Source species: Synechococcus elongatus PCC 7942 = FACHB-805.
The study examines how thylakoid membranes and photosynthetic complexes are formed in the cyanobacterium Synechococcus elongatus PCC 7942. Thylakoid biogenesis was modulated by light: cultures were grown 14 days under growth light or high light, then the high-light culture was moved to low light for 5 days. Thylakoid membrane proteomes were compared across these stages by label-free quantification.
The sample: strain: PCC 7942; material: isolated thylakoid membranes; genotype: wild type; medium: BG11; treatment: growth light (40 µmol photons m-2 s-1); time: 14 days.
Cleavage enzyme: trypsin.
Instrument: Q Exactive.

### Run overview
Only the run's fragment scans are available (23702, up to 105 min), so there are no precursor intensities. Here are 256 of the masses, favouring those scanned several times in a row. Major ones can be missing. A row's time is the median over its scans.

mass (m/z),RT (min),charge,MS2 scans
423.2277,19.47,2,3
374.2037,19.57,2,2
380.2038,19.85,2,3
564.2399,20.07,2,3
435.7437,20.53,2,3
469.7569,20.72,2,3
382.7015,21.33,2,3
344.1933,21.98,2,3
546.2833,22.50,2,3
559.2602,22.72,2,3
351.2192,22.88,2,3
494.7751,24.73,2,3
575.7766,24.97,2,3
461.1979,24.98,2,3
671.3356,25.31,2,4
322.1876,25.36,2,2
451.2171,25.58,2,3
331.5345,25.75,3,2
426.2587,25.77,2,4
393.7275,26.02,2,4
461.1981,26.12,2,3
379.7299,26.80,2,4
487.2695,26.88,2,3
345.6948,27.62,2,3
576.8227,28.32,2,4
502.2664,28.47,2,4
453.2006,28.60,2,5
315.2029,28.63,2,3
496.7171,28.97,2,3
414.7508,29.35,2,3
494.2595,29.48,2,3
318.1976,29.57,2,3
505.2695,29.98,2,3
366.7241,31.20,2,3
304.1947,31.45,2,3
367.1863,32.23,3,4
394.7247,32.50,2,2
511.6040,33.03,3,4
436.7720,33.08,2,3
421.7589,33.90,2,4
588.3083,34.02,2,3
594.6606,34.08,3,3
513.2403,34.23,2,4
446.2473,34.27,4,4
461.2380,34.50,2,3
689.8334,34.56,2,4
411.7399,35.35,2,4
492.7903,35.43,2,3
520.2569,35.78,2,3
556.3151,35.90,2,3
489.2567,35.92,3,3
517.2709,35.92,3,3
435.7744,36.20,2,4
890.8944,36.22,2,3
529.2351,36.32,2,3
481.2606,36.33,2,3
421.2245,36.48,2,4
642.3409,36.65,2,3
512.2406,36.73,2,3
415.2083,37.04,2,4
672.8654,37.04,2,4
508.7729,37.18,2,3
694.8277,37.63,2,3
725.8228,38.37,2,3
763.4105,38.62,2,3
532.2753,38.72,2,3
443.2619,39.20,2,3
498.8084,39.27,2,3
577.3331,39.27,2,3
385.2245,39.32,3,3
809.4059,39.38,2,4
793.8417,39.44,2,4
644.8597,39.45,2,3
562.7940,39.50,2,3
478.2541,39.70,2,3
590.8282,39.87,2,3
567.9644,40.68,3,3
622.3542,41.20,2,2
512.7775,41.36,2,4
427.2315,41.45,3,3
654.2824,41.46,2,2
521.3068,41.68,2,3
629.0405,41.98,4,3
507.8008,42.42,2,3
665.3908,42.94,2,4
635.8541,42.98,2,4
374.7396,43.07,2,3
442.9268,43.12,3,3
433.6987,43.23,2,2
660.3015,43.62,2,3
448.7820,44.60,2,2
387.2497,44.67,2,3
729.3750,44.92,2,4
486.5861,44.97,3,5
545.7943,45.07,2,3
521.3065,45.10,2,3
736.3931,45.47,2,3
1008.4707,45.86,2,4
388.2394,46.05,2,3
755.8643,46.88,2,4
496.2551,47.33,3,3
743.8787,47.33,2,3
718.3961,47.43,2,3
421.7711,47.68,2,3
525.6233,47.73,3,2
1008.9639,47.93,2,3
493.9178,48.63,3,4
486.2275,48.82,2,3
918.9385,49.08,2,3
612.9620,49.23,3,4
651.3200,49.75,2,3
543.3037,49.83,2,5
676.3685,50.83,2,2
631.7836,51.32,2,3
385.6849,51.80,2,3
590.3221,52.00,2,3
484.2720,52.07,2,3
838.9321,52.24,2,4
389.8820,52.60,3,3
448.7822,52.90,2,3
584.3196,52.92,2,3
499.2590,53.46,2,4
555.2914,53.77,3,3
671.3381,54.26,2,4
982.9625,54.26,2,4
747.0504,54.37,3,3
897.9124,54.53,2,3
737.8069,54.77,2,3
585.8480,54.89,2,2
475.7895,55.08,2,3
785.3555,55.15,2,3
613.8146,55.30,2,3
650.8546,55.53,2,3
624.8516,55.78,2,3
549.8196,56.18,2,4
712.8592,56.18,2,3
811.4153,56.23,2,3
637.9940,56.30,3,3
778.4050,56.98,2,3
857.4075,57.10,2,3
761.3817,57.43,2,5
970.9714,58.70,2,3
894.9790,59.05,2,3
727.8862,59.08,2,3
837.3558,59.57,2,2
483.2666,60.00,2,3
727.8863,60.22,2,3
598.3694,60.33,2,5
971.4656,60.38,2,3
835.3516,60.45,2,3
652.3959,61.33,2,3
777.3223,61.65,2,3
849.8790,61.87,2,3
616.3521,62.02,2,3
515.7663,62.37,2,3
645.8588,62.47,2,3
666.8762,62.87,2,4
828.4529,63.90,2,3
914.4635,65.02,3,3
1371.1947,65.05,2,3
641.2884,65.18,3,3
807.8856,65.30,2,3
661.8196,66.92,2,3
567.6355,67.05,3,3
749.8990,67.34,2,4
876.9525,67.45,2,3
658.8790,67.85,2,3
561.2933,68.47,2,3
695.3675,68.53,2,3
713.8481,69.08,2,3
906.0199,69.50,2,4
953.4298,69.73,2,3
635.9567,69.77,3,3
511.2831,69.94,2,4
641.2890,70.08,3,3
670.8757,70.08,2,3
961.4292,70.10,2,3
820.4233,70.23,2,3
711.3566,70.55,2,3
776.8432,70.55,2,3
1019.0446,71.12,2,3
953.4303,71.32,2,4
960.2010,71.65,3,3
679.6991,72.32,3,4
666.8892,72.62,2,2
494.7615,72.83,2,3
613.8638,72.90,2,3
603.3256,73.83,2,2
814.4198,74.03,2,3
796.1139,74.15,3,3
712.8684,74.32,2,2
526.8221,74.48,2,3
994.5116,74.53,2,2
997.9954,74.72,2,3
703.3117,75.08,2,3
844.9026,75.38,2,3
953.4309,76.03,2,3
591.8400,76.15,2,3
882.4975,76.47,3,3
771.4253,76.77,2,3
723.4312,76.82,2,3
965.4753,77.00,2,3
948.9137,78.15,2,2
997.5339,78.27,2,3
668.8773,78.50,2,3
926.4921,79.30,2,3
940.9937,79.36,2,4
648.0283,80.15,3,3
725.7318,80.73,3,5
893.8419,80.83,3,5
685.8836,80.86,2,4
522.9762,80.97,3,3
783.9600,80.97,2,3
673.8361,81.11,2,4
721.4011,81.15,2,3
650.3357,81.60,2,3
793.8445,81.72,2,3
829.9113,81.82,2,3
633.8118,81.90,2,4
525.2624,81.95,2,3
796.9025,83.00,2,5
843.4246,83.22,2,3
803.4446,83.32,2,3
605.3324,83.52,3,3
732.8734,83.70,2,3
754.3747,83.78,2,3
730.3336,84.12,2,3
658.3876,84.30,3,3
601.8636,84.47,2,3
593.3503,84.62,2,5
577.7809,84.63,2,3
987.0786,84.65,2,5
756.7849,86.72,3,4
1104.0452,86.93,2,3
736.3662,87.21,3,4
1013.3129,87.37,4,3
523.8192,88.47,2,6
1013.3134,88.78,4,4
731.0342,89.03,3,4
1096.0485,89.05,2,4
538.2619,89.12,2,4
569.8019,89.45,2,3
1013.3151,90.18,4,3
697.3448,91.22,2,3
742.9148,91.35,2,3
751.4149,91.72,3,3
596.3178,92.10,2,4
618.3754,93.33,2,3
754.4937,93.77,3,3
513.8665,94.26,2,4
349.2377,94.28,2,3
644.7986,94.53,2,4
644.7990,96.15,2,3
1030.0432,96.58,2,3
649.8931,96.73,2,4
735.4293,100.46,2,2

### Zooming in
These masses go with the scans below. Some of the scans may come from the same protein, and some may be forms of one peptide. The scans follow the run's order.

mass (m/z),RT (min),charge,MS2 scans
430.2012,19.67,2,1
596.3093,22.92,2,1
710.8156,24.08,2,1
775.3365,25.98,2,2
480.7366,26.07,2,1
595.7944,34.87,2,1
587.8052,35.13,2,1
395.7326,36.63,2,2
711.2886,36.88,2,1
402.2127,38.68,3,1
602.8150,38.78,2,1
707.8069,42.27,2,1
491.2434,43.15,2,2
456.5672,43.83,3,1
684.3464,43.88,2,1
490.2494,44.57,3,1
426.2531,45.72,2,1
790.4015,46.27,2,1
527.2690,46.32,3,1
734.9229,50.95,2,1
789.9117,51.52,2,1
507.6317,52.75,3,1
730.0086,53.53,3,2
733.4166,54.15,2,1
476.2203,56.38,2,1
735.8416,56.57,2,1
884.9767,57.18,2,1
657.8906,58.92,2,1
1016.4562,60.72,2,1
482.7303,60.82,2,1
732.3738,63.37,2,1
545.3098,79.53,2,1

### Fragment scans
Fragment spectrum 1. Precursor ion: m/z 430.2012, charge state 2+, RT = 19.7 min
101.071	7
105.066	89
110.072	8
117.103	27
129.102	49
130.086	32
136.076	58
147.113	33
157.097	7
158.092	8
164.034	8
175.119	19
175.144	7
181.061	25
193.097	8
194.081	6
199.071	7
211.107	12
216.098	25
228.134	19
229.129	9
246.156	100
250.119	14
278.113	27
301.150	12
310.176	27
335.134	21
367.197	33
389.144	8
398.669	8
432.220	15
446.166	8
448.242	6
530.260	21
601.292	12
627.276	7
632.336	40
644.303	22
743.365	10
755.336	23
Matches:
1) SQNYGYK - 99%
Source protein: Photosystem II protein D1 1 (psbA1, P04996) (or a close relative)
Assigned peaks: [(101.07, "immonium Q"), (129.10, "y(1)-H2O"), (130.09, "y(1)-NH3"), (136.08, "immonium Y"), (147.11, "y(1)"), (199.07, "b(2)-NH3"), (216.10, "b(2)"), (310.18, "y(2)"), (335.13, "NYG internal"), (367.20, "y(3)"), (530.26, "y(4)"), (627.28, "y(5)-NH3"), (644.30, "y(5)"), (755.34, "y(6)-NH3")]

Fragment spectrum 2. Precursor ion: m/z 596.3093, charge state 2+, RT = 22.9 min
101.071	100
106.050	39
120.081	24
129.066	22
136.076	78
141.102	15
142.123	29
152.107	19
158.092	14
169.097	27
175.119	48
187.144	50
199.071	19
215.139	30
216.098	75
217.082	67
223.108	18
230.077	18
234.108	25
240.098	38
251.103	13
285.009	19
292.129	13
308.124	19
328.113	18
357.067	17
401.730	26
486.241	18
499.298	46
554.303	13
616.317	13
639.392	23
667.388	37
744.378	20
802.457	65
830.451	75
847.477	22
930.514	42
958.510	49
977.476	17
Matches:
1) LTQRPAYQQS - 99%
Source protein: Glutathione S-transferase (Synpcc7942_1256, Q31NT3)
Assigned peaks: [(101.07, "immonium Q"), (106.05, "y(1)"), (136.08, "immonium Y"), (141.10, "PA-CO internal"), (169.10, "PA internal"), (187.14, "a(2)"), (215.14, "b(2)"), (216.10, "y(2)-H2O"), (217.08, "y(2)-NH3"), (234.11, "y(2)"), (292.13, "YQ internal"), (499.30, "b(4)"), (639.39, "a(6)"), (667.39, "b(6)"), (802.46, "a(7)"), (830.45, "b(7)"), (930.51, "a(8)"), (958.51, "b(8)"), (977.48, "y(8)")]

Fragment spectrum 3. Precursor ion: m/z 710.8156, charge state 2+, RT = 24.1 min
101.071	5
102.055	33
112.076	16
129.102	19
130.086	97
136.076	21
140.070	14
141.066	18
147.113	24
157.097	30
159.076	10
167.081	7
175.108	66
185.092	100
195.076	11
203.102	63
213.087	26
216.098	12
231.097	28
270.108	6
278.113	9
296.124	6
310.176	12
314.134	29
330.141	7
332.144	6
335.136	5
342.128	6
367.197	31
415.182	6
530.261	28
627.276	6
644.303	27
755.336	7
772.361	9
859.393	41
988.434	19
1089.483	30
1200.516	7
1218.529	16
Compared with scan 1, the neutral mass is about 561.23 Da heavier. The peaks in common include that scan's y(1), y(2), y(3), y(4) and y(5).
Matches:
1) TTETESQNYGYK - 99%
Source protein: Photosystem II protein D1 1 (psbA1, P04996) (or a close relative)
Assigned peaks: [(101.07, "immonium Q"), (102.06, "immonium E"), (129.10, "y(1)-H2O"), (130.09, "y(1)-NH3"), (136.08, "immonium Y"), (147.11, "y(1)"), (175.11, "a(2)"), (185.09, "b(2)-H2O"), (203.10, "b(2)"), (213.09, "TE-H2O internal"), (216.10, "SQ internal"), (231.10, "TE internal"), (278.11, "NY internal"), (310.18, "y(2)"), (314.13, "b(3)-H2O"), (330.14, "SQN internal"), (332.14, "b(3)"), (335.14, "NYG internal"), (367.20, "y(3)"), (415.18, "b(4)-H2O"), (530.26, "y(4)"), (627.28, "y(5)-NH3"), (644.30, "y(5)"), (755.34, "y(6)-NH3"), (772.36, "y(6)"), (859.39, "y(7)"), (988.43, "y(8)"), (1089.48, "y(9)"), (1200.52, "y(10)-H2O"), (1218.53, "y(10)")]

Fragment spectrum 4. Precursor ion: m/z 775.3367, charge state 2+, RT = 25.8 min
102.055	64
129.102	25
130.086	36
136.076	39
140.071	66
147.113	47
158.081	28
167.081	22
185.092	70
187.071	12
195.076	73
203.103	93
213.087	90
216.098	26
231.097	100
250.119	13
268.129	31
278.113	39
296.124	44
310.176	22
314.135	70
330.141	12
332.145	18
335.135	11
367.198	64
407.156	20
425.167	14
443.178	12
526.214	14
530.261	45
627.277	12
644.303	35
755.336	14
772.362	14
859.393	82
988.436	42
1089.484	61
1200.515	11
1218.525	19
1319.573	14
Against scan 3, the neutral mass is about 129.04 Da heavier. Recurring here: that scan's y(3), y(4), y(5), y(6), y(7), y(8), y(9) and y(10). Moved by the same mass: that scan's b(2) to 332.15 (b(3) here).
Matches:
1) ETTETESQNYGYK - 99%
Source protein: Photosystem II protein D1 1 (psbA1, P04996) (or a close relative)
Assigned peaks: [(102.06, "a(1)"), (129.10, "y(1)-H2O"), (130.09, "y(1)-NH3"), (136.08, "immonium Y"), (147.11, "y(1)"), (203.10, "a(2)"), (213.09, "b(2)-H2O"), (216.10, "SQ internal"), (231.10, "b(2)"), (250.12, "NY-CO internal"), (278.11, "NY internal"), (310.18, "y(2)"), (314.14, "b(3)-H2O"), (330.14, "SQN internal"), (332.15, "b(3)"), (335.14, "NYG internal"), (367.20, "y(3)"), (443.18, "b(4)-H2O"), (530.26, "y(4)"), (627.28, "y(5)-NH3"), (644.30, "y(5)"), (755.34, "y(6)-NH3"), (772.36, "y(6)"), (859.39, "y(7)"), (988.44, "y(8)"), (1089.48, "y(9)"), (1200.52, "y(10)-H2O"), (1218.53, "y(10)"), (1319.57, "y(11)")]

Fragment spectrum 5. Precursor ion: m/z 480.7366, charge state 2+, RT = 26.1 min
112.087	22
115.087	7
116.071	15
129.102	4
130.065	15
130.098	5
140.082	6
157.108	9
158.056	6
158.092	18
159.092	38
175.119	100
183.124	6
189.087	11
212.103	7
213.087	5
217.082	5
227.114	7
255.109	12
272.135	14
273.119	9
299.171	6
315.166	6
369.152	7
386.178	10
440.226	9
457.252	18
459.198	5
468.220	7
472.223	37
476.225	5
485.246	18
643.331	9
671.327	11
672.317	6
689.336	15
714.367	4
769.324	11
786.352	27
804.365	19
Matches:
1) RDNVWDR - 99%
Source protein: Photosystem II protein D1 1 (psbA1, P04996)
Assigned peaks: [(112.09, "immonium R-NH3"), (157.11, "y(1)-H2O"), (158.09, "y(1)-NH3"), (159.09, "immonium W"), (175.12, "y(1)"), (255.11, "b(2)-NH3"), (272.14, "b(2)"), (273.12, "y(2)-NH3"), (369.15, "b(3)-NH3"), (386.18, "b(3)"), (457.25, "a(4)"), (459.20, "y(3)-NH3"), (468.22, "b(4)-NH3"), (472.22, "parent-NH3²⁺"), (476.23, "y(3)"), (485.25, "b(4)"), (643.33, "a(5)"), (671.33, "b(5)"), (689.34, "y(5)"), (769.32, "b(6)-NH3"), (786.35, "b(6)"), (804.37, "y(6)")]

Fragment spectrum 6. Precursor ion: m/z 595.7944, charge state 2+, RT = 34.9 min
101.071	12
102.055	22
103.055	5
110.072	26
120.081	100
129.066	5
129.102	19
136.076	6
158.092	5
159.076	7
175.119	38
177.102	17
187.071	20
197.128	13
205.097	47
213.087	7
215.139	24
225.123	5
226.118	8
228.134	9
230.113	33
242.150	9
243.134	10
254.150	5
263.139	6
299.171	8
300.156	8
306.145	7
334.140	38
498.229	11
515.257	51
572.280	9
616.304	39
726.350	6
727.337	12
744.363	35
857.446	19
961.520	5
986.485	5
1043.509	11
Matches:
1) FGELQTPQDR - 99%
Source protein: Glutathione S-transferase (Synpcc7942_1256, Q31NT3)
Assigned peaks: [(101.07, "immonium Q"), (102.06, "immonium E"), (120.08, "immonium F"), (158.09, "y(1)-NH3"), (159.08, "GE-CO internal"), (175.12, "y(1)"), (177.10, "a(2)"), (187.07, "GE internal"), (205.10, "b(2)"), (215.14, "EL-CO internal"), (225.12, "EL-H2O internal"), (226.12, "PQ internal"), (230.11, "QT internal"), (242.15, "LQ internal"), (243.13, "EL internal"), (300.16, "GEL internal"), (306.15, "a(3)"), (334.14, "b(3)"), (498.23, "y(4)-NH3"), (515.26, "y(4)"), (616.30, "y(5)"), (726.35, "y(6)-H2O"), (727.34, "y(6)-NH3"), (744.36, "y(6)"), (857.45, "y(7)"), (986.49, "y(8)"), (1043.51, "y(9)")]

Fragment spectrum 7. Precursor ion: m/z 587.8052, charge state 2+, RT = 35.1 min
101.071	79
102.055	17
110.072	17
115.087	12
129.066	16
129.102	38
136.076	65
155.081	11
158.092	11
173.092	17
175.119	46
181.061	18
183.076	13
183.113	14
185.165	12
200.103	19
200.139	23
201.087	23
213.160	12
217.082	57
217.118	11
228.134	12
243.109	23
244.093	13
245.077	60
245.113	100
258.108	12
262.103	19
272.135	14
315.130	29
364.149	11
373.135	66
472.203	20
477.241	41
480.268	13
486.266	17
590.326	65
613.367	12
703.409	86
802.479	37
Matches:
1) DEQVIISTNR - 99%
Source protein: Septum site-determining protein MinD (Synpcc7942_0896, Q31PU3)
Assigned peaks: [(101.07, "immonium Q"), (102.06, "immonium E"), (158.09, "y(1)-NH3"), (175.12, "y(1)"), (185.17, "VI-CO internal"), (200.14, "QV-CO internal"), (213.16, "VI internal"), (217.08, "a(2)"), (228.13, "QV internal"), (245.08, "b(2)"), (258.11, "EQ internal"), (272.14, "y(2)-NH3"), (373.14, "b(3)"), (472.20, "b(4)"), (477.24, "y(4)"), (590.33, "y(5)"), (703.41, "y(6)"), (802.48, "y(7)")]

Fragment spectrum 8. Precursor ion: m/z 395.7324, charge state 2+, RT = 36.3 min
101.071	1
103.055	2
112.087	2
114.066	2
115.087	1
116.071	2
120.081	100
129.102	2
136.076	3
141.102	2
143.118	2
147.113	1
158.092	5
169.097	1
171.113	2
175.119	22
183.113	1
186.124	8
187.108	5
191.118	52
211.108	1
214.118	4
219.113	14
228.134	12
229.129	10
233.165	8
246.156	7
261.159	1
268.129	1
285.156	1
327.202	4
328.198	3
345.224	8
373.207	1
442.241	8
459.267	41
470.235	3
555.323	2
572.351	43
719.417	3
Matches:
1) AFINVAR - 99%
Source protein: Septum site-determining protein MinD (Synpcc7942_0896, Q31PU3)
Assigned peaks: [(112.09, "immonium R-NH3"), (120.08, "immonium F"), (143.12, "VA-CO internal"), (158.09, "y(1)-NH3"), (171.11, "VA internal"), (175.12, "y(1)"), (186.12, "NV-CO internal"), (191.12, "a(2)"), (214.12, "NV internal"), (219.11, "b(2)"), (228.13, "IN internal"), (229.13, "y(2)-NH3"), (233.17, "FI-CO internal"), (246.16, "y(2)"), (261.16, "FI internal"), (285.16, "NVA internal"), (327.20, "INV internal"), (328.20, "y(3)-NH3"), (345.22, "y(3)"), (442.24, "y(4)-NH3"), (459.27, "y(4)"), (555.32, "y(5)-NH3"), (572.35, "y(5)"), (719.42, "y(6)")]

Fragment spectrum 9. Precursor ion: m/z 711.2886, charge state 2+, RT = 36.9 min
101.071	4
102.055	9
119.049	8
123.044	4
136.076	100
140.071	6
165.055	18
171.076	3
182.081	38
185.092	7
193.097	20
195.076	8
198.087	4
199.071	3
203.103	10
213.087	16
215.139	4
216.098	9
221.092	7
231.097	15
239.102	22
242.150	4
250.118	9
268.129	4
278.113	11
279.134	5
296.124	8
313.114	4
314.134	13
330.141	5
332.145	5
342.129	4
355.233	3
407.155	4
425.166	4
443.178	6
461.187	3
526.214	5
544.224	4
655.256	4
Against scan 4, the neutral mass is about 128.10 Da lighter. Shared peaks include scan 4's b(2) and b(3). Moved by the same mass: scan 4's y(2) to 182.08 (y(1) here), y(3) to 239.10 (y(2) here).
Matches:
1) ETTETESQNYGY - 85%
2) other - 15%
Source protein: Photosystem II protein D1 1 (psbA1, P04996) (or a close relative)
Assigned peaks: [(101.07, "immonium Q"), (102.06, "a(1)"), (136.08, "immonium Y"), (182.08, "y(1)"), (198.09, "SQ-H2O internal"), (203.10, "a(2)"), (213.09, "b(2)-H2O"), (216.10, "SQ internal"), (221.09, "y(2)-H2O"), (231.10, "b(2)"), (239.10, "y(2)"), (250.12, "NY-CO internal"), (278.11, "NY internal"), (314.13, "b(3)-H2O"), (330.14, "SQN internal"), (332.15, "b(3)"), (443.18, "b(4)-H2O"), (461.19, "b(4)"), (544.22, "b(5)-H2O")]

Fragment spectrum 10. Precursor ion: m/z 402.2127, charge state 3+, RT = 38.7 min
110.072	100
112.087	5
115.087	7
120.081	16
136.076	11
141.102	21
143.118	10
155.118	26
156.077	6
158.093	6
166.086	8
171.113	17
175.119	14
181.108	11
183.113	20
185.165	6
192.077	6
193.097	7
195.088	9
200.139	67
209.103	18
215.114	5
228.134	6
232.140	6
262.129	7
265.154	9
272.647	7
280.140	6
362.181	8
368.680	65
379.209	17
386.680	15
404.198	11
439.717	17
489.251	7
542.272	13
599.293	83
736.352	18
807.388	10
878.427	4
Matches:
1) NIVAAHGYFGR - 99%
Source protein: Photosystem II protein D1 1 (psbA1, P04996) (or a close relative)
Assigned peaks: [(110.07, "immonium H"), (112.09, "immonium R-NH3"), (120.08, "immonium F"), (136.08, "immonium Y"), (143.12, "VA-CO internal"), (158.09, "y(1)-NH3"), (171.11, "VA internal"), (175.12, "y(1)"), (181.11, "AH-CO internal"), (195.09, "HG internal"), (200.14, "a(2)"), (209.10, "AH internal"), (215.11, "y(2)-NH3"), (228.13, "b(2)"), (232.14, "y(2)"), (280.14, "AAH internal"), (362.18, "y(3)-NH3"), (368.68, "y(6)²⁺"), (379.21, "y(3)"), (404.20, "y(7)²⁺"), (439.72, "y(8)²⁺"), (489.25, "y(9)²⁺"), (542.27, "y(4)"), (599.29, "y(5)"), (736.35, "y(6)"), (807.39, "y(7)"), (878.43, "y(8)")]

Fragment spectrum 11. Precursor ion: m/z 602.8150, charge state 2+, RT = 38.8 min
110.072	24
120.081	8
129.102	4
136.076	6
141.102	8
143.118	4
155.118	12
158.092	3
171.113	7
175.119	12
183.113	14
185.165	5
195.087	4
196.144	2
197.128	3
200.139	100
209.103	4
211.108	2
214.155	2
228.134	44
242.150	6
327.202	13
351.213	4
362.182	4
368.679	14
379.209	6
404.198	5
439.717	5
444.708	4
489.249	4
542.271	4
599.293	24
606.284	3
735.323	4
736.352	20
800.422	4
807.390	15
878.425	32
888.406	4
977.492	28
Same neutral mass as scan 10, in a different charge state and at about the same time. Shared peaks include scan 10's y(5), y(6), y(6)²⁺, y(7), y(7)²⁺, y(8), y(8)²⁺ and y(9)²⁺.
Matches:
1) NIVAAHGYFGR - 99%
Source protein: Photosystem II protein D1 1 (psbA1, P04996) (or a close relative)
Assigned peaks: [(110.07, "immonium H"), (120.08, "immonium F"), (136.08, "immonium Y"), (143.12, "VA-CO internal"), (158.09, "y(1)-NH3"), (171.11, "VA internal"), (175.12, "y(1)"), (195.09, "HG internal"), (200.14, "a(2)"), (209.10, "AH internal"), (211.11, "b(2)-NH3"), (228.13, "b(2)"), (242.15, "VAA internal"), (327.20, "b(3)"), (362.18, "y(3)-NH3"), (368.68, "y(6)²⁺"), (379.21, "y(3)"), (404.20, "y(7)²⁺"), (439.72, "y(8)²⁺"), (489.25, "y(9)²⁺"), (542.27, "y(4)"), (599.29, "y(5)"), (736.35, "y(6)"), (807.39, "y(7)"), (878.43, "y(8)"), (977.49, "y(9)")]

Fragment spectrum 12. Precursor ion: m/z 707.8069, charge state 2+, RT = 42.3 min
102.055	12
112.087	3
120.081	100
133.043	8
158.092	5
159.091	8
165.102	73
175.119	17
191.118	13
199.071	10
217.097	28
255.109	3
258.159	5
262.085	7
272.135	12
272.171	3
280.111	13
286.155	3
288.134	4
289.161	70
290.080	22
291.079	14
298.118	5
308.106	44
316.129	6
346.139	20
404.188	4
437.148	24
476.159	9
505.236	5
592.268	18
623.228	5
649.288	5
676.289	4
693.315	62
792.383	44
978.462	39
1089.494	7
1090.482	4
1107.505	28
Matches:
1) FC(cam)EWVTSTDNR - 99%
Source protein: Photosystem II protein D1 1 (psbA1, P04996) (or a close relative)
Assigned peaks: [(102.06, "immonium E"), (112.09, "immonium R-NH3"), (120.08, "immonium F"), (133.04, "immonium C(cam)"), (158.09, "y(1)-NH3"), (159.09, "immonium W"), (175.12, "y(1)"), (258.16, "WV-CO internal"), (262.09, "C(cam)E-CO internal"), (272.14, "y(2)-NH3"), (280.11, "a(2)"), (286.16, "WV internal"), (288.13, "EW-CO internal"), (289.16, "y(2)"), (290.08, "C(cam)E internal"), (298.12, "EW-H2O internal"), (308.11, "b(2)"), (316.13, "EW internal"), (404.19, "y(3)"), (437.15, "b(3)"), (476.16, "C(cam)EW internal"), (505.24, "y(4)"), (592.27, "y(5)"), (623.23, "b(4)"), (676.29, "y(6)-NH3"), (693.32, "y(6)"), (792.38, "y(7)"), (978.46, "y(8)"), (1089.49, "y(9)-H2O"), (1090.48, "y(9)-NH3"), (1107.51, "y(9)")]

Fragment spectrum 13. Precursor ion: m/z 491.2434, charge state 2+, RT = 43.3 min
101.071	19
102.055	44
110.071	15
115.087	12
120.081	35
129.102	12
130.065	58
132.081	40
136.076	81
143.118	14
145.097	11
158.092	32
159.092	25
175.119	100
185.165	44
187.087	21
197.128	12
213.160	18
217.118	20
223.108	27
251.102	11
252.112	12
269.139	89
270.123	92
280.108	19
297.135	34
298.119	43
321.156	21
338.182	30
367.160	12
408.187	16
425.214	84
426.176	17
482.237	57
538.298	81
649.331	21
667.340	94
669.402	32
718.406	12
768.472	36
Matches:
1) QWELSYR - 99%
Source protein: Photosystem II protein D1 1 (psbA1, P04996)
Assigned peaks: [(101.07, "a(1)"), (102.06, "immonium E"), (136.08, "immonium Y"), (158.09, "y(1)-NH3"), (159.09, "immonium W"), (175.12, "y(1)"), (223.11, "SY-CO internal"), (251.10, "SY internal"), (297.14, "b(2)-H2O"), (298.12, "b(2)-NH3"), (321.16, "y(2)-NH3"), (338.18, "y(2)"), (408.19, "y(3)-NH3"), (425.21, "y(3)"), (426.18, "b(3)-H2O"), (482.24, "parent-H2O²⁺"), (538.30, "y(4)"), (649.33, "y(5)-H2O"), (667.34, "y(5)")]

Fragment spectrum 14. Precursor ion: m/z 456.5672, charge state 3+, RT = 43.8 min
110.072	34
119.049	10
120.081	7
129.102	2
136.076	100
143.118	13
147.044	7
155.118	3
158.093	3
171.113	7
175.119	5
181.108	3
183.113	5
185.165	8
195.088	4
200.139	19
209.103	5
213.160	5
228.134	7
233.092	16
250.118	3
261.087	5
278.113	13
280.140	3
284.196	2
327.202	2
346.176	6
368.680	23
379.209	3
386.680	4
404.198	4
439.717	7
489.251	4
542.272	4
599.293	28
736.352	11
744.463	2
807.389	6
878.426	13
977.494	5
Against scan 10, the neutral mass is about 163.06 Da heavier. Shared peaks include that scan's y(5), y(6), y(6)²⁺, y(7), y(7)²⁺, y(8), y(8)²⁺ and y(9)²⁺.
Matches:
1) YNIVAAHGYFGR - 99%
Source protein: Photosystem II protein D1 1 (psbA1, P04996) (or a close relative)
Assigned peaks: [(110.07, "immonium H"), (120.08, "immonium F"), (136.08, "immonium Y"), (143.12, "VA-CO internal"), (158.09, "y(1)-NH3"), (171.11, "VA internal"), (175.12, "y(1)"), (181.11, "AH-CO internal"), (185.17, "IV-CO internal"), (195.09, "HG internal"), (200.14, "NI-CO internal"), (209.10, "AH internal"), (213.16, "IV internal"), (228.13, "NI internal"), (250.12, "a(2)"), (261.09, "b(2)-NH3"), (278.11, "b(2)"), (280.14, "AAH internal"), (284.20, "IVA internal"), (327.20, "NIV internal"), (368.68, "y(6)²⁺"), (379.21, "y(3)"), (404.20, "y(7)²⁺"), (439.72, "y(8)²⁺"), (489.25, "y(9)²⁺"), (542.27, "y(4)"), (599.29, "y(5)"), (736.35, "y(6)"), (807.39, "y(7)"), (878.43, "y(8)"), (977.49, "y(9)")]

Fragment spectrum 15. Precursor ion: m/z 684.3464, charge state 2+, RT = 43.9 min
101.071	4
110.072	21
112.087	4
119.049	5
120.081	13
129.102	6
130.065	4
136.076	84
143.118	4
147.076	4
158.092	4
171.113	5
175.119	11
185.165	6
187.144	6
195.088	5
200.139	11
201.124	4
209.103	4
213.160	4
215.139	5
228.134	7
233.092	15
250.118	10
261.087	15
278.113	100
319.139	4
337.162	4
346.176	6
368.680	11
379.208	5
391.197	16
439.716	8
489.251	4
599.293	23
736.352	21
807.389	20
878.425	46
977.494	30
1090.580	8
The same neutral mass as scan 14, in a different charge state and at about the same time. Recurring here: that scan's y(5), y(6), y(6)²⁺, y(7), y(8), y(8)²⁺, y(9) and y(9)²⁺.
Matches:
1) YNIVAAHGYFGR - 99%
Source protein: Photosystem II protein D1 1 (psbA1, P04996) (or a close relative)
Assigned peaks: [(110.07, "immonium H"), (112.09, "immonium R-NH3"), (120.08, "immonium F"), (136.08, "immonium Y"), (143.12, "VA-CO internal"), (158.09, "y(1)-NH3"), (171.11, "VA internal"), (175.12, "y(1)"), (185.17, "IV-CO internal"), (195.09, "HG internal"), (200.14, "NI-CO internal"), (209.10, "AH internal"), (213.16, "IV internal"), (228.13, "NI internal"), (250.12, "a(2)"), (261.09, "b(2)-NH3"), (278.11, "b(2)"), (337.16, "AAHG internal"), (368.68, "y(6)²⁺"), (379.21, "y(3)"), (391.20, "b(3)"), (439.72, "y(8)²⁺"), (489.25, "y(9)²⁺"), (599.29, "y(5)"), (736.35, "y(6)"), (807.39, "y(7)"), (878.43, "y(8)"), (977.49, "y(9)"), (1090.58, "y(10)")]

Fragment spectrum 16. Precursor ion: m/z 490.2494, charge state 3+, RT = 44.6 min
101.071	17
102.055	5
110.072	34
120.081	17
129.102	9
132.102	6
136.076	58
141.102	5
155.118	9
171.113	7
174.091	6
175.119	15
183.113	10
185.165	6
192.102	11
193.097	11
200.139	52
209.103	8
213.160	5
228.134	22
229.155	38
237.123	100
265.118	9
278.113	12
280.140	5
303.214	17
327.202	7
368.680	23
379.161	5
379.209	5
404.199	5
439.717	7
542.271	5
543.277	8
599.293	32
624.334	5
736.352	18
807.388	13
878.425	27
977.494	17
Against scan 14, this peptide measures about 101.05 Da heavier. The peaks in common include that scan's y(5), y(6), y(6)²⁺, y(7), y(7)²⁺, y(8), y(8)²⁺ and y(9). Moved by the same mass: that scan's b(2) to 379.16 (b(3) here).
Matches:
1) TYNIVAAHGYFGR - 99%
Source protein: Photosystem II protein D1 1 (psbA1, P04996) (or a close relative)
Assigned peaks: [(110.07, "immonium H"), (120.08, "immonium F"), (136.08, "immonium Y"), (171.11, "VA internal"), (175.12, "y(1)"), (185.17, "IV-CO internal"), (200.14, "NI-CO internal"), (209.10, "AH internal"), (213.16, "IV internal"), (228.13, "NI internal"), (237.12, "a(2)"), (265.12, "b(2)"), (278.11, "YN internal"), (280.14, "AAH internal"), (327.20, "NIV internal"), (368.68, "y(6)²⁺"), (379.16, "b(3)"), (379.21, "y(3)"), (404.20, "y(7)²⁺"), (439.72, "y(8)²⁺"), (542.27, "y(4)"), (599.29, "y(5)"), (736.35, "y(6)"), (807.39, "y(7)"), (878.43, "y(8)"), (977.49, "y(9)")]

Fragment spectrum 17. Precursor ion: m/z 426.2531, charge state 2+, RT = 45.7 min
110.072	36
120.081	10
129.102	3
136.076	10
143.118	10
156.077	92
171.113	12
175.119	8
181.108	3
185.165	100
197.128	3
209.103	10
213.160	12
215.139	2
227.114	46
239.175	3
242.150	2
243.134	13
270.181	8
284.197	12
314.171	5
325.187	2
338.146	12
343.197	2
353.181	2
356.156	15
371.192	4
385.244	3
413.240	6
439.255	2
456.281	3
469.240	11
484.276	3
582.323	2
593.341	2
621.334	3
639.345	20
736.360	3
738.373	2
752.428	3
Matches:
1) VIGLLEAH - 99%
Source protein: Septum site-determining protein MinD (Synpcc7942_0896, Q31PU3)
Assigned peaks: [(110.07, "immonium H"), (143.12, "IG-CO internal"), (156.08, "y(1)"), (171.11, "IG internal"), (185.17, "a(2)"), (209.10, "y(2)-H2O"), (213.16, "b(2)"), (215.14, "LE-CO internal"), (227.11, "y(2)"), (243.13, "LE internal"), (270.18, "b(3)"), (284.20, "IGL internal"), (314.17, "LEA internal"), (338.15, "y(3)-H2O"), (356.16, "y(3)"), (413.24, "GLLE internal"), (469.24, "y(4)"), (582.32, "y(5)"), (621.33, "y(6)-H2O"), (639.35, "y(6)"), (752.43, "y(7)")]

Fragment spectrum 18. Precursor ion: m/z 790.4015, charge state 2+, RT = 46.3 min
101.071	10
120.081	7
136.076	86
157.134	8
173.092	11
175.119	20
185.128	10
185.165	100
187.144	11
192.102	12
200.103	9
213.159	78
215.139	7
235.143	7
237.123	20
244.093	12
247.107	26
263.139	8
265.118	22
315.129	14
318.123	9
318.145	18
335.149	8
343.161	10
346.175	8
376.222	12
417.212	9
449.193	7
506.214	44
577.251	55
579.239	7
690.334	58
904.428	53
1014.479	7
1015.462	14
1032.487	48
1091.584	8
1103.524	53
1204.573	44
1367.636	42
Matches:
1) IVYTAQDVLAGNC(cam)R - 99%
Source protein: Septum site-determining protein MinD (Synpcc7942_0896, Q31PU3)
Assigned peaks: [(101.07, "immonium Q"), (136.08, "immonium Y"), (157.13, "LA-CO internal"), (173.09, "TA internal"), (175.12, "y(1)"), (185.13, "LA internal"), (185.17, "a(2)"), (200.10, "AQ internal"), (213.16, "b(2)"), (235.14, "VY-CO internal"), (237.12, "YT-CO internal"), (244.09, "QD internal"), (247.11, "YT-H2O internal"), (263.14, "VY internal"), (265.12, "YT internal"), (315.13, "AQD internal"), (318.12, "y(2)-NH3"), (335.15, "y(2)"), (343.16, "QDV internal"), (376.22, "b(3)"), (449.19, "y(3)"), (506.21, "y(4)"), (577.25, "y(5)"), (690.33, "y(6)"), (904.43, "y(8)"), (1014.48, "y(9)-H2O"), (1015.46, "y(9)-NH3"), (1032.49, "y(9)"), (1103.52, "y(10)"), (1204.57, "y(11)"), (1367.64, "y(12)")]

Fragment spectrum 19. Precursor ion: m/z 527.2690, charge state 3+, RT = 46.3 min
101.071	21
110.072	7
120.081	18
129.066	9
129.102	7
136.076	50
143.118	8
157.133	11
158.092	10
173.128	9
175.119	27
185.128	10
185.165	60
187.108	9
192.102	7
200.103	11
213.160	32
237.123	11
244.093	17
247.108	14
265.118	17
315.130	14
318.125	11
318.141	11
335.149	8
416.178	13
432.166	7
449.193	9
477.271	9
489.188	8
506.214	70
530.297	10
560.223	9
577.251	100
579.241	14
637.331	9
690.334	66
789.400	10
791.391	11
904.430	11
The same neutral mass as scan 18, in a different charge state and at about the same time. Recurring here: scan 18's b(2), y(1), y(2), y(3), y(4), y(5), y(6) and y(8).
Matches:
1) IVYTAQDVLAGNC(cam)R - 99%
Source protein: Septum site-determining protein MinD (Synpcc7942_0896, Q31PU3)
Assigned peaks: [(101.07, "immonium Q"), (129.07, "AG internal"), (136.08, "immonium Y"), (157.13, "LA-CO internal"), (158.09, "y(1)-NH3"), (175.12, "y(1)"), (185.13, "LA internal"), (185.17, "a(2)"), (200.10, "AQ internal"), (213.16, "b(2)"), (237.12, "YT-CO internal"), (244.09, "QD internal"), (247.11, "YT-H2O internal"), (265.12, "YT internal"), (315.13, "AQD internal"), (318.13, "y(2)-NH3"), (335.15, "y(2)"), (416.18, "TAQD internal"), (432.17, "y(3)-NH3"), (449.19, "y(3)"), (477.27, "b(4)"), (489.19, "y(4)-NH3"), (506.21, "y(4)"), (530.30, "b(5)-H2O"), (560.22, "y(5)-NH3"), (577.25, "y(5)"), (690.33, "y(6)"), (789.40, "y(7)"), (791.39, "b(7)"), (904.43, "y(8)")]

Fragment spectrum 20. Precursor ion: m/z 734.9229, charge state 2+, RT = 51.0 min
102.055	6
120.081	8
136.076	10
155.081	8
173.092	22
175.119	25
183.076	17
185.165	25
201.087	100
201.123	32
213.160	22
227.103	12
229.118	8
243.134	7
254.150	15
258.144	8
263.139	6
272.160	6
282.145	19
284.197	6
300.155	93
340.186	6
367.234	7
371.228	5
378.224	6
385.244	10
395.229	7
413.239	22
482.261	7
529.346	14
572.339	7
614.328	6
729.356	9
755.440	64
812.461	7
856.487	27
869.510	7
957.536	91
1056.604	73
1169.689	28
Matches:
1) EAVIVTTPEIAAVR - 99%
Source protein: Septum site-determining protein MinD (Synpcc7942_0896, Q31PU3)
Assigned peaks: [(102.06, "a(1)"), (173.09, "a(2)"), (175.12, "y(1)"), (183.08, "b(2)-H2O"), (185.17, "VI-CO internal"), (201.09, "b(2)"), (201.12, "VT internal"), (213.16, "VI internal"), (227.10, "PE internal"), (243.13, "EI internal"), (272.16, "a(3)"), (282.15, "b(3)-H2O"), (284.20, "AVI internal"), (300.16, "b(3)"), (340.19, "PEI internal"), (378.22, "y(7)²⁺"), (385.24, "a(4)"), (395.23, "b(4)-H2O"), (413.24, "b(4)"), (482.26, "PEIAA internal"), (529.35, "y(5)"), (755.44, "y(7)"), (856.49, "y(8)"), (957.54, "y(9)"), (1056.60, "y(10)"), (1169.69, "y(11)")]

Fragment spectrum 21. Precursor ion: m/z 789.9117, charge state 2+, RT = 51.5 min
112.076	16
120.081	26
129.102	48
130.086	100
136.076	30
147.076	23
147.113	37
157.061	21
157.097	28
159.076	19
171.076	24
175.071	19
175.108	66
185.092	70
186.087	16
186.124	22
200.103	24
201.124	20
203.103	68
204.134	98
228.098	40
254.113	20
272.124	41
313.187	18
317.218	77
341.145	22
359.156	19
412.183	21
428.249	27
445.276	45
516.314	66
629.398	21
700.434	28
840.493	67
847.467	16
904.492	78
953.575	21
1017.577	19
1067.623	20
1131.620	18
Matches:
1) TTSSANLGM(ox)ALAQLGK - 99%
Source protein: Septum site-determining protein MinD (Synpcc7942_0896, Q31PU3)
Assigned peaks: [(129.10, "y(1)-H2O"), (130.09, "y(1)-NH3"), (147.08, "SS-CO internal"), (147.11, "y(1)"), (157.06, "SS-H2O internal"), (159.08, "SA internal"), (175.07, "SS internal"), (175.11, "a(2)"), (185.09, "b(2)-H2O"), (186.09, "AN internal"), (186.12, "y(2)-H2O"), (200.10, "AQ internal"), (203.10, "b(2)"), (204.13, "y(2)"), (272.12, "b(3)-H2O"), (313.19, "LAQ internal"), (317.22, "y(3)"), (359.16, "b(4)-H2O"), (428.25, "y(4)-NH3"), (445.28, "y(4)"), (516.31, "y(5)"), (629.40, "y(6)"), (700.43, "y(7)"), (840.49, "y(9)-CH4SO"), (847.47, "y(8)"), (904.49, "y(9)"), (953.58, "y(10)-CH4SO"), (1017.58, "y(10)"), (1067.62, "y(11)-CH4SO"), (1131.62, "y(11)")]

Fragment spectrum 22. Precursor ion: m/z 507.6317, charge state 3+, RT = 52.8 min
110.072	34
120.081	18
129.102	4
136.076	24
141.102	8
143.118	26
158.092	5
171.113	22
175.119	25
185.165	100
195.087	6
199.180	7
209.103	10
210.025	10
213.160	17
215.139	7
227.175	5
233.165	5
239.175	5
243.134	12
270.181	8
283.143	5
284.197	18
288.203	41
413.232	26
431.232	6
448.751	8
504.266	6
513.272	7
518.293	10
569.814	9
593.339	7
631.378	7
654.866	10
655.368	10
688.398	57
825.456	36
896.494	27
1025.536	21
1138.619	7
Relative to scan 17, this peptide measures about 669.38 Da heavier. The peaks in common include scan 17's b(2) and b(3). Shifted by that mass: scan 17's y(1) to 825.46 (y(7) here), y(2) to 896.49 (y(8) here), y(3) to 1025.54 (y(9) here), y(4) to 1138.62 (y(10) here).
Matches:
1) VIGLLEAHGITEIR - 99%
Source protein: Septum site-determining protein MinD (Synpcc7942_0896, Q31PU3)
Assigned peaks: [(110.07, "immonium H"), (143.12, "IG-CO internal"), (158.09, "y(1)-NH3"), (171.11, "IG internal"), (175.12, "y(1)"), (185.17, "a(2)"), (195.09, "HG internal"), (199.18, "LL-CO internal"), (209.10, "AH internal"), (213.16, "b(2)"), (215.14, "IT internal"), (227.18, "LL internal"), (243.13, "LE internal"), (270.18, "b(3)"), (284.20, "IGL internal"), (288.20, "y(2)"), (413.23, "y(7)²⁺"), (448.75, "y(8)²⁺"), (504.27, "y(9)-H2O²⁺"), (513.27, "y(9)²⁺"), (518.29, "y(4)"), (569.81, "y(10)²⁺"), (631.38, "y(5)"), (654.87, "y(12)²⁺"), (655.37, "y(12)²⁺ M+1"), (688.40, "y(6)"), (825.46, "y(7)"), (896.49, "y(8)"), (1025.54, "y(9)"), (1138.62, "y(10)")]

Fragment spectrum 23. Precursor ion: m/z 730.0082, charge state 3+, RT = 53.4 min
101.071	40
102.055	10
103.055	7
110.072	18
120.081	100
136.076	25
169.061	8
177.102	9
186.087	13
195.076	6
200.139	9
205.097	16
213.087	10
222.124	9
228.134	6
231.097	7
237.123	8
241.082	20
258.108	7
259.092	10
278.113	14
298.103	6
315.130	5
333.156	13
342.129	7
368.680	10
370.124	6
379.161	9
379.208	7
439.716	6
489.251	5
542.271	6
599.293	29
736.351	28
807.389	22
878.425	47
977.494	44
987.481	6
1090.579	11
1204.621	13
Against scan 16, the neutral mass is about 719.28 Da heavier. Recurring here: scan 16's y(4), y(5), y(6), y(6)²⁺, y(7), y(8), y(8)²⁺ and y(9).
Matches:
1) FGQEEETYNIVAAHGYFGR - 99%
Source protein: Photosystem II protein D1 1 (psbA1, P04996) (or a close relative)
Assigned peaks: [(101.07, "immonium Q"), (102.06, "immonium E"), (110.07, "immonium H"), (120.08, "immonium F"), (136.08, "immonium Y"), (177.10, "a(2)"), (186.09, "GQ internal"), (200.14, "NI-CO internal"), (205.10, "b(2)"), (213.09, "ET-H2O internal"), (228.13, "NI internal"), (231.10, "ET internal"), (241.08, "EE-H2O internal"), (258.11, "QE internal"), (259.09, "EE internal"), (278.11, "YN internal"), (315.13, "GQE internal"), (333.16, "b(3)"), (368.68, "y(6)²⁺"), (379.16, "TYN internal"), (379.21, "y(3)"), (439.72, "y(8)²⁺"), (489.25, "y(9)²⁺"), (542.27, "y(4)"), (599.29, "y(5)"), (736.35, "y(6)"), (807.39, "y(7)"), (878.43, "y(8)"), (977.49, "y(9)"), (1090.58, "y(10)"), (1204.62, "y(11)")]

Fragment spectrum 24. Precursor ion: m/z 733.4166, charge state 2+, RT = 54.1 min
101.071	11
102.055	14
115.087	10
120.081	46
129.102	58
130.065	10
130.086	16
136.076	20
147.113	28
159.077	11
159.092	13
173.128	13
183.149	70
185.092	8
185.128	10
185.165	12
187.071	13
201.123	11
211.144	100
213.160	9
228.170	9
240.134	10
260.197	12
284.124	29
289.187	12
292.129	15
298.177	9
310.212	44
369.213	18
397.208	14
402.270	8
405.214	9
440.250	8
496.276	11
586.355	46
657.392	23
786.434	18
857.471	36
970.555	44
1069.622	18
Matches:
1) GEPLVLAEAPSLAAK - 99%
Source protein: Septum site-determining protein MinD (Synpcc7942_0896, Q31PU3)
Assigned peaks: [(102.06, "immonium E"), (129.10, "y(1)-H2O"), (130.09, "y(1)-NH3"), (147.11, "y(1)"), (159.08, "a(2)"), (187.07, "b(2)"), (201.12, "y(2)-NH3"), (284.12, "b(3)"), (289.19, "y(3)"), (298.18, "PSL internal"), (310.21, "PLV internal"), (369.21, "a(4)"), (397.21, "b(4)"), (402.27, "y(4)"), (440.25, "PSLAA internal"), (496.28, "b(5)"), (586.36, "y(6)"), (657.39, "y(7)"), (786.43, "y(8)"), (857.47, "y(9)"), (970.56, "y(10)"), (1069.62, "y(11)")]

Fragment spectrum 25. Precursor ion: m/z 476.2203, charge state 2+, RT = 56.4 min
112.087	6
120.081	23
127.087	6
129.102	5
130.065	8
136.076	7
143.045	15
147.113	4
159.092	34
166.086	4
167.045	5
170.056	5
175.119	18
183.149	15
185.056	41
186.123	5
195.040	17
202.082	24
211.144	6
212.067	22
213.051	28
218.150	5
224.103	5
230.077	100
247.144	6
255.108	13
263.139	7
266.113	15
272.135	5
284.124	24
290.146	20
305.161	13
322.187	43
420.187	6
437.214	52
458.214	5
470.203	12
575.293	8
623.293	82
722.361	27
Matches:
1) DNVWDRF - 99%
Source protein: Photosystem II protein D1 1 (psbA1, P04996)
Assigned peaks: [(112.09, "immonium R-NH3"), (120.08, "immonium F"), (159.09, "immonium W"), (166.09, "y(1)"), (202.08, "a(2)"), (212.07, "b(2)-H2O"), (213.05, "b(2)-NH3"), (230.08, "b(2)"), (272.14, "DR internal"), (305.16, "y(2)-NH3"), (322.19, "y(2)"), (420.19, "y(3)-NH3"), (437.21, "y(3)"), (458.21, "WDR internal"), (623.29, "y(4)"), (722.36, "y(5)")]

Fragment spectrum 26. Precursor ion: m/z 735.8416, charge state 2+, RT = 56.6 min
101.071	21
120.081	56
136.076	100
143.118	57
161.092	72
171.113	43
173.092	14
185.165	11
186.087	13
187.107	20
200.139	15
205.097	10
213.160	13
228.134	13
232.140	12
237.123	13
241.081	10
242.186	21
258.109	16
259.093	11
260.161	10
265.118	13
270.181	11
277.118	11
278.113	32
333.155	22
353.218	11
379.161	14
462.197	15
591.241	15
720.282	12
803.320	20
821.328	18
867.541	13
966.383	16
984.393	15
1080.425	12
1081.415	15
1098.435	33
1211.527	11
Relative to scan 23, this peptide measures about 717.33 Da lighter. Recurring here: that scan's b(2) and b(3). Moved by the same mass: that scan's y(8) to 161.09 (y(2) here), y(9) to 260.16 (y(3) here).
Matches:
1) FGQEEETYNIVAA - 99%
Source protein: Photosystem II protein D1 1 (psbA1, P04996) (or a close relative)
Assigned peaks: [(101.07, "immonium Q"), (120.08, "immonium F"), (136.08, "immonium Y"), (143.12, "VA-CO internal"), (161.09, "y(2)"), (171.11, "VA internal"), (185.17, "IV-CO internal"), (186.09, "GQ internal"), (200.14, "NI-CO internal"), (205.10, "b(2)"), (213.16, "IV internal"), (228.13, "NI internal"), (237.12, "TY-CO internal"), (241.08, "EE-H2O internal"), (258.11, "QE internal"), (259.09, "EE internal"), (260.16, "y(3)"), (265.12, "TY internal"), (278.11, "YN internal"), (333.16, "b(3)"), (379.16, "TYN internal"), (462.20, "b(4)"), (591.24, "b(5)"), (720.28, "b(6)"), (803.32, "b(7)-H2O"), (821.33, "b(7)"), (966.38, "b(8)-H2O"), (984.39, "b(8)"), (1080.43, "b(9)-H2O"), (1081.42, "b(9)-NH3"), (1098.44, "b(9)"), (1211.53, "b(10)")]

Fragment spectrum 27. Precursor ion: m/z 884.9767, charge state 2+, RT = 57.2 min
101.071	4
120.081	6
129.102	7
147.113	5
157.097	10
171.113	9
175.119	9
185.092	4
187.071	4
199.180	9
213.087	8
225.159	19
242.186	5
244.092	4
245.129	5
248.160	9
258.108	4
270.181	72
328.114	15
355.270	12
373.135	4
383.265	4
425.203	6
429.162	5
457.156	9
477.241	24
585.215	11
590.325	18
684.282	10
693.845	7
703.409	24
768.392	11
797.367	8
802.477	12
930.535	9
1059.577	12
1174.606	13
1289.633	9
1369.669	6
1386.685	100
Compared with scan 7, the neutral mass is about 594.34 Da heavier. Shared peaks include scan 7's y(1), y(4), y(5), y(6) and y(7).
Matches:
1) VGIIPDDEQVIISTNR - 99%
Source protein: Septum site-determining protein MinD (Synpcc7942_0896, Q31PU3)
Assigned peaks: [(101.07, "immonium Q"), (129.10, "a(2)"), (157.10, "b(2)"), (171.11, "GI internal"), (175.12, "y(1)"), (185.09, "PD-CO internal"), (213.09, "PD internal"), (242.19, "a(3)"), (258.11, "EQ internal"), (270.18, "b(3)"), (328.11, "PDD internal"), (355.27, "a(4)"), (373.14, "DEQ internal"), (383.27, "b(4)"), (457.16, "PDDE internal"), (477.24, "y(4)"), (585.22, "PDDEQ internal"), (590.33, "y(5)"), (684.28, "PDDEQV internal"), (693.85, "y(12)²⁺"), (703.41, "y(6)"), (802.48, "y(7)"), (930.54, "y(8)"), (1059.58, "y(9)"), (1174.61, "y(10)"), (1289.63, "y(11)"), (1369.67, "y(12)-NH3"), (1386.69, "y(12)")]

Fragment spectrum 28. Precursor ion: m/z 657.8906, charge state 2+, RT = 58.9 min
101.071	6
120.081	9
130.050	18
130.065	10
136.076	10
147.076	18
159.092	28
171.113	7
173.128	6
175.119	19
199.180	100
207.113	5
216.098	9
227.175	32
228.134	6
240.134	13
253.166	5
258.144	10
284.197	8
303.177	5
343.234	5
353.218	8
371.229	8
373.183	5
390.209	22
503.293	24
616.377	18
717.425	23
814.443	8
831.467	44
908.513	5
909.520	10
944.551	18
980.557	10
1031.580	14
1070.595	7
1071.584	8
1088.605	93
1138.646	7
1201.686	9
Matches:
1) LLGSLNTLLSQR - 99%
Source protein: Glutathione S-transferase (Synpcc7942_1256, Q31NT3)
Assigned peaks: [(101.07, "immonium Q"), (171.11, "LG internal"), (175.12, "y(1)"), (199.18, "a(2)"), (216.10, "NT internal"), (227.18, "b(2)"), (228.13, "LN internal"), (240.13, "LGS-H2O internal"), (258.14, "LGS internal"), (284.20, "b(3)"), (303.18, "y(2)"), (343.23, "a(4)"), (353.22, "b(4)-H2O"), (371.23, "b(4)"), (373.18, "y(3)-NH3"), (390.21, "y(3)"), (503.29, "y(4)"), (616.38, "y(5)"), (717.43, "y(6)"), (814.44, "y(7)-NH3"), (831.47, "y(7)"), (944.55, "y(8)"), (1031.58, "y(9)"), (1070.60, "y(10)-H2O"), (1071.58, "y(10)-NH3"), (1088.61, "y(10)"), (1201.69, "y(11)")]

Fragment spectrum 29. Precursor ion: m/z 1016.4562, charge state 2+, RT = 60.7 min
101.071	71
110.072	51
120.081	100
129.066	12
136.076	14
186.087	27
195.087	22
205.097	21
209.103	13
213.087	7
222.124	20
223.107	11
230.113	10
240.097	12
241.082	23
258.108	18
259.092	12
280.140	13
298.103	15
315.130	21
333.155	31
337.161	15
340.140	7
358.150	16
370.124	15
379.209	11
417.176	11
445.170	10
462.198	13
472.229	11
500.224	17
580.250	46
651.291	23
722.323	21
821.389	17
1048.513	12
Against scan 23, the neutral mass is about 156.10 Da lighter. Shared peaks include scan 23's b(2) and b(3). Moved by the same mass: scan 23's y(3) to 223.11 (y(2) here), y(6) to 580.25 (y(5) here), y(7) to 651.29 (y(6) here), y(8) to 722.32 (y(7) here), y(9) to 821.39 (y(8) here).
Matches:
1) FGQEEETYNIVAAHGYFG - 99%
Source protein: Photosystem II protein D1 1 (psbA1, P04996) (or a close relative)
Assigned peaks: [(101.07, "immonium Q"), (110.07, "immonium H"), (120.08, "immonium F"), (136.08, "immonium Y"), (186.09, "GQ internal"), (195.09, "HG internal"), (205.10, "b(2)"), (209.10, "AH internal"), (223.11, "y(2)"), (230.11, "QE-CO internal"), (240.10, "QE-H2O internal"), (241.08, "EE-H2O internal"), (258.11, "QE internal"), (259.09, "EE internal"), (280.14, "AAH internal"), (315.13, "GQE internal"), (333.16, "b(3)"), (337.16, "AAHG internal"), (358.15, "HGY internal"), (379.21, "VAAH internal"), (445.17, "b(4)-NH3"), (462.20, "b(4)"), (580.25, "y(5)"), (651.29, "y(6)"), (722.32, "y(7)"), (821.39, "y(8)"), (1048.51, "y(10)")]

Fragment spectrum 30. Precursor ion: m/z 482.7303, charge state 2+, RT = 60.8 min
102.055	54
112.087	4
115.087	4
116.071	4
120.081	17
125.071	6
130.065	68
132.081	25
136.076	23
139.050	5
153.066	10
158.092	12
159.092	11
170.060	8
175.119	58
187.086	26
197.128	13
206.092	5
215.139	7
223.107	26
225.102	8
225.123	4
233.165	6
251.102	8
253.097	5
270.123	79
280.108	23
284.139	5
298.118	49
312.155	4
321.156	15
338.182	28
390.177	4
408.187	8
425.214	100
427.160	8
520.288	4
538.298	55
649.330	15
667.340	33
Against scan 13, this peptide measures about 17.03 Da lighter. Recurring here: scan 13's y(1), y(2), y(3), y(4) and y(5).
Matches:
1) (pyro)-QWELSYR - 99%
Source protein: Photosystem II protein D1 1 (psbA1, P04996)
Assigned peaks: [(102.06, "immonium E"), (112.09, "immonium R-NH3"), (136.08, "immonium Y"), (158.09, "y(1)-NH3"), (159.09, "immonium W"), (175.12, "y(1)"), (223.11, "SY-CO internal"), (251.10, "SY internal"), (270.12, "a(2)"), (280.11, "b(2)-H2O"), (298.12, "b(2)"), (321.16, "y(2)-NH3"), (338.18, "y(2)"), (408.19, "y(3)-NH3"), (425.21, "y(3)"), (427.16, "b(3)"), (520.29, "y(4)-H2O"), (538.30, "y(4)"), (649.33, "y(5)-H2O"), (667.34, "y(5)")]

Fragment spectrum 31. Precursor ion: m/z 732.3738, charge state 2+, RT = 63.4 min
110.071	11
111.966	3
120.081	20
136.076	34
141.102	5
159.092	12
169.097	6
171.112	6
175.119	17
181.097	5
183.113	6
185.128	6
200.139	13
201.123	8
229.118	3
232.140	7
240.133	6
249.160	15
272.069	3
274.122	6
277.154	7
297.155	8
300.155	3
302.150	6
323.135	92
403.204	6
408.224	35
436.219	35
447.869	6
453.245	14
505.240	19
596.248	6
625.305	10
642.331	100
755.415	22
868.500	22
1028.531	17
Matches:
1) (pyro)-QPNLC(cam)LLPAANNR - 99%
Source protein: Septum site-determining protein MinD (Synpcc7942_0896, Q31PU3)
Assigned peaks: [(141.10, "PA-CO internal"), (169.10, "PA internal"), (175.12, "y(1)"), (181.10, "a(2)"), (240.13, "PAA internal"), (274.12, "LC(cam) internal"), (323.14, "b(3)"), (403.20, "y(3)"), (408.22, "a(4)"), (436.22, "b(4)"), (596.25, "b(5)"), (625.31, "y(6)-NH3"), (642.33, "y(6)"), (755.42, "y(7)"), (868.50, "y(8)"), (1028.53, "y(9)")]

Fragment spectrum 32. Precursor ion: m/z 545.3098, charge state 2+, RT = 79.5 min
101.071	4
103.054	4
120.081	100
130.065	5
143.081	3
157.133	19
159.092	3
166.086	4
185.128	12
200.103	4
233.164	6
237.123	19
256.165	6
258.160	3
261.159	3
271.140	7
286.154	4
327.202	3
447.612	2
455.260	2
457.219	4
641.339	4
Matches:
1) AIAAQWVLFA - 99%
Source protein: Glutathione S-transferase (Synpcc7942_1256, Q31NT3)
Assigned peaks: [(101.07, "immonium Q"), (120.08, "immonium F"), (143.08, "AA internal"), (157.13, "a(2)"), (159.09, "immonium W"), (185.13, "b(2)"), (200.10, "AQ internal"), (233.16, "LF-CO internal"), (237.12, "y(2)"), (256.17, "b(3)"), (258.16, "WV-CO internal"), (261.16, "LF internal"), (271.14, "AAQ internal"), (286.15, "WV internal"), (327.20, "b(4)"), (455.26, "b(5)"), (457.22, "AAQW internal"), (641.34, "b(6)")]

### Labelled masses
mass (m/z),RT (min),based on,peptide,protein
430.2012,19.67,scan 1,SQNYGYK,psbA1 (or a close relative)
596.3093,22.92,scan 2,LTQRPAYQQS,Glutathione S-transferase (Q31NT3)
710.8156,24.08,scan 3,TTETESQNYGYK,psbA1 (or a close relative)
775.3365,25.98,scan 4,ETTETESQNYGYK,psbA1 (or a close relative)
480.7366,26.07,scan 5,RDNVWDR,psbA1
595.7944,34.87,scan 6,FGELQTPQDR,Glutathione S-transferase (Q31NT3)
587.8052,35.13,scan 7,DEQVIISTNR,Septum site-determining protein MinD (Q31PU3)
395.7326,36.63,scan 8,AFINVAR,Septum site-determining protein MinD (Q31PU3)
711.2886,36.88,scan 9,ETTETESQNYGY,psbA1 (or a close relative)
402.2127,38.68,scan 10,NIVAAHGYFGR,psbA1 (or a close relative)
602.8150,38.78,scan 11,NIVAAHGYFGR,psbA1 (or a close relative)
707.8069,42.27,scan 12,FC(cam)EWVTSTDNR,psbA1 (or a close relative)
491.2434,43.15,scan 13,QWELSYR,psbA1
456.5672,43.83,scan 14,YNIVAAHGYFGR,psbA1 (or a close relative)
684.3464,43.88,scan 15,YNIVAAHGYFGR,psbA1 (or a close relative)
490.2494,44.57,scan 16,TYNIVAAHGYFGR,psbA1 (or a close relative)
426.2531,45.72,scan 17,VIGLLEAH,Septum site-determining protein MinD (Q31PU3)
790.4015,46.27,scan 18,IVYTAQDVLAGNC(cam)R,Septum site-determining protein MinD (Q31PU3)
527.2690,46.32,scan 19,IVYTAQDVLAGNC(cam)R,Septum site-determining protein MinD (Q31PU3)
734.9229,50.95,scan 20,EAVIVTTPEIAAVR,Septum site-determining protein MinD (Q31PU3)
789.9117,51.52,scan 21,TTSSANLGM(ox)ALAQLGK,Septum site-determining protein MinD (Q31PU3)
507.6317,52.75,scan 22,VIGLLEAHGITEIR,Septum site-determining protein MinD (Q31PU3)
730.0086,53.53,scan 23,FGQEEETYNIVAAHGYFGR,psbA1 (or a close relative)
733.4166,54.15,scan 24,GEPLVLAEAPSLAAK,Septum site-determining protein MinD (Q31PU3)
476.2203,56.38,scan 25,DNVWDRF,psbA1
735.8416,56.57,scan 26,FGQEEETYNIVAA,psbA1 (or a close relative)
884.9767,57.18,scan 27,VGIIPDDEQVIISTNR,Septum site-determining protein MinD (Q31PU3)
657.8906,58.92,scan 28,LLGSLNTLLSQR,Glutathione S-transferase (Q31NT3)
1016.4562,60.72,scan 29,FGQEEETYNIVAAHGYFG,psbA1 (or a close relative)
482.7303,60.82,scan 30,(pyro)-QWELSYR,psbA1
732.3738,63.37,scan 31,(pyro)-QPNLC(cam)LLPAANNR,Septum site-determining protein MinD (Q31PU3)
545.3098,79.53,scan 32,AIAAQWVLFA,Glutathione S-transferase (Q31NT3)

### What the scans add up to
- Scans 1, 3, 4, 5, 9, 10, 11, 12, 13, 14, 15, 16, 23, 25, 26, 29 and 30: 14 peptides of Photosystem II protein D1 1 (psbA1, P04996). These scans cover residues 10-27, 130-136 and 226-257 of its 360 residues. 11 of the peptides could also come from a close relative.
- Scans 2, 6, 28 and 32: 4 peptides of Glutathione S-transferase (Synpcc7942_1256, Q31NT3). These scans cover residues 76-95, 116-127 and 171-180 of its 184 residues.
- Scans 7, 8, 17, 18, 19, 20, 21, 22, 24, 27 and 31: 10 peptides of Septum site-determining protein MinD (Synpcc7942_0896, Q31PU3). These scans cover residues 17-32, 56-69, 80-92, 137-150, 155-168 and 199-236 of its 268 residues.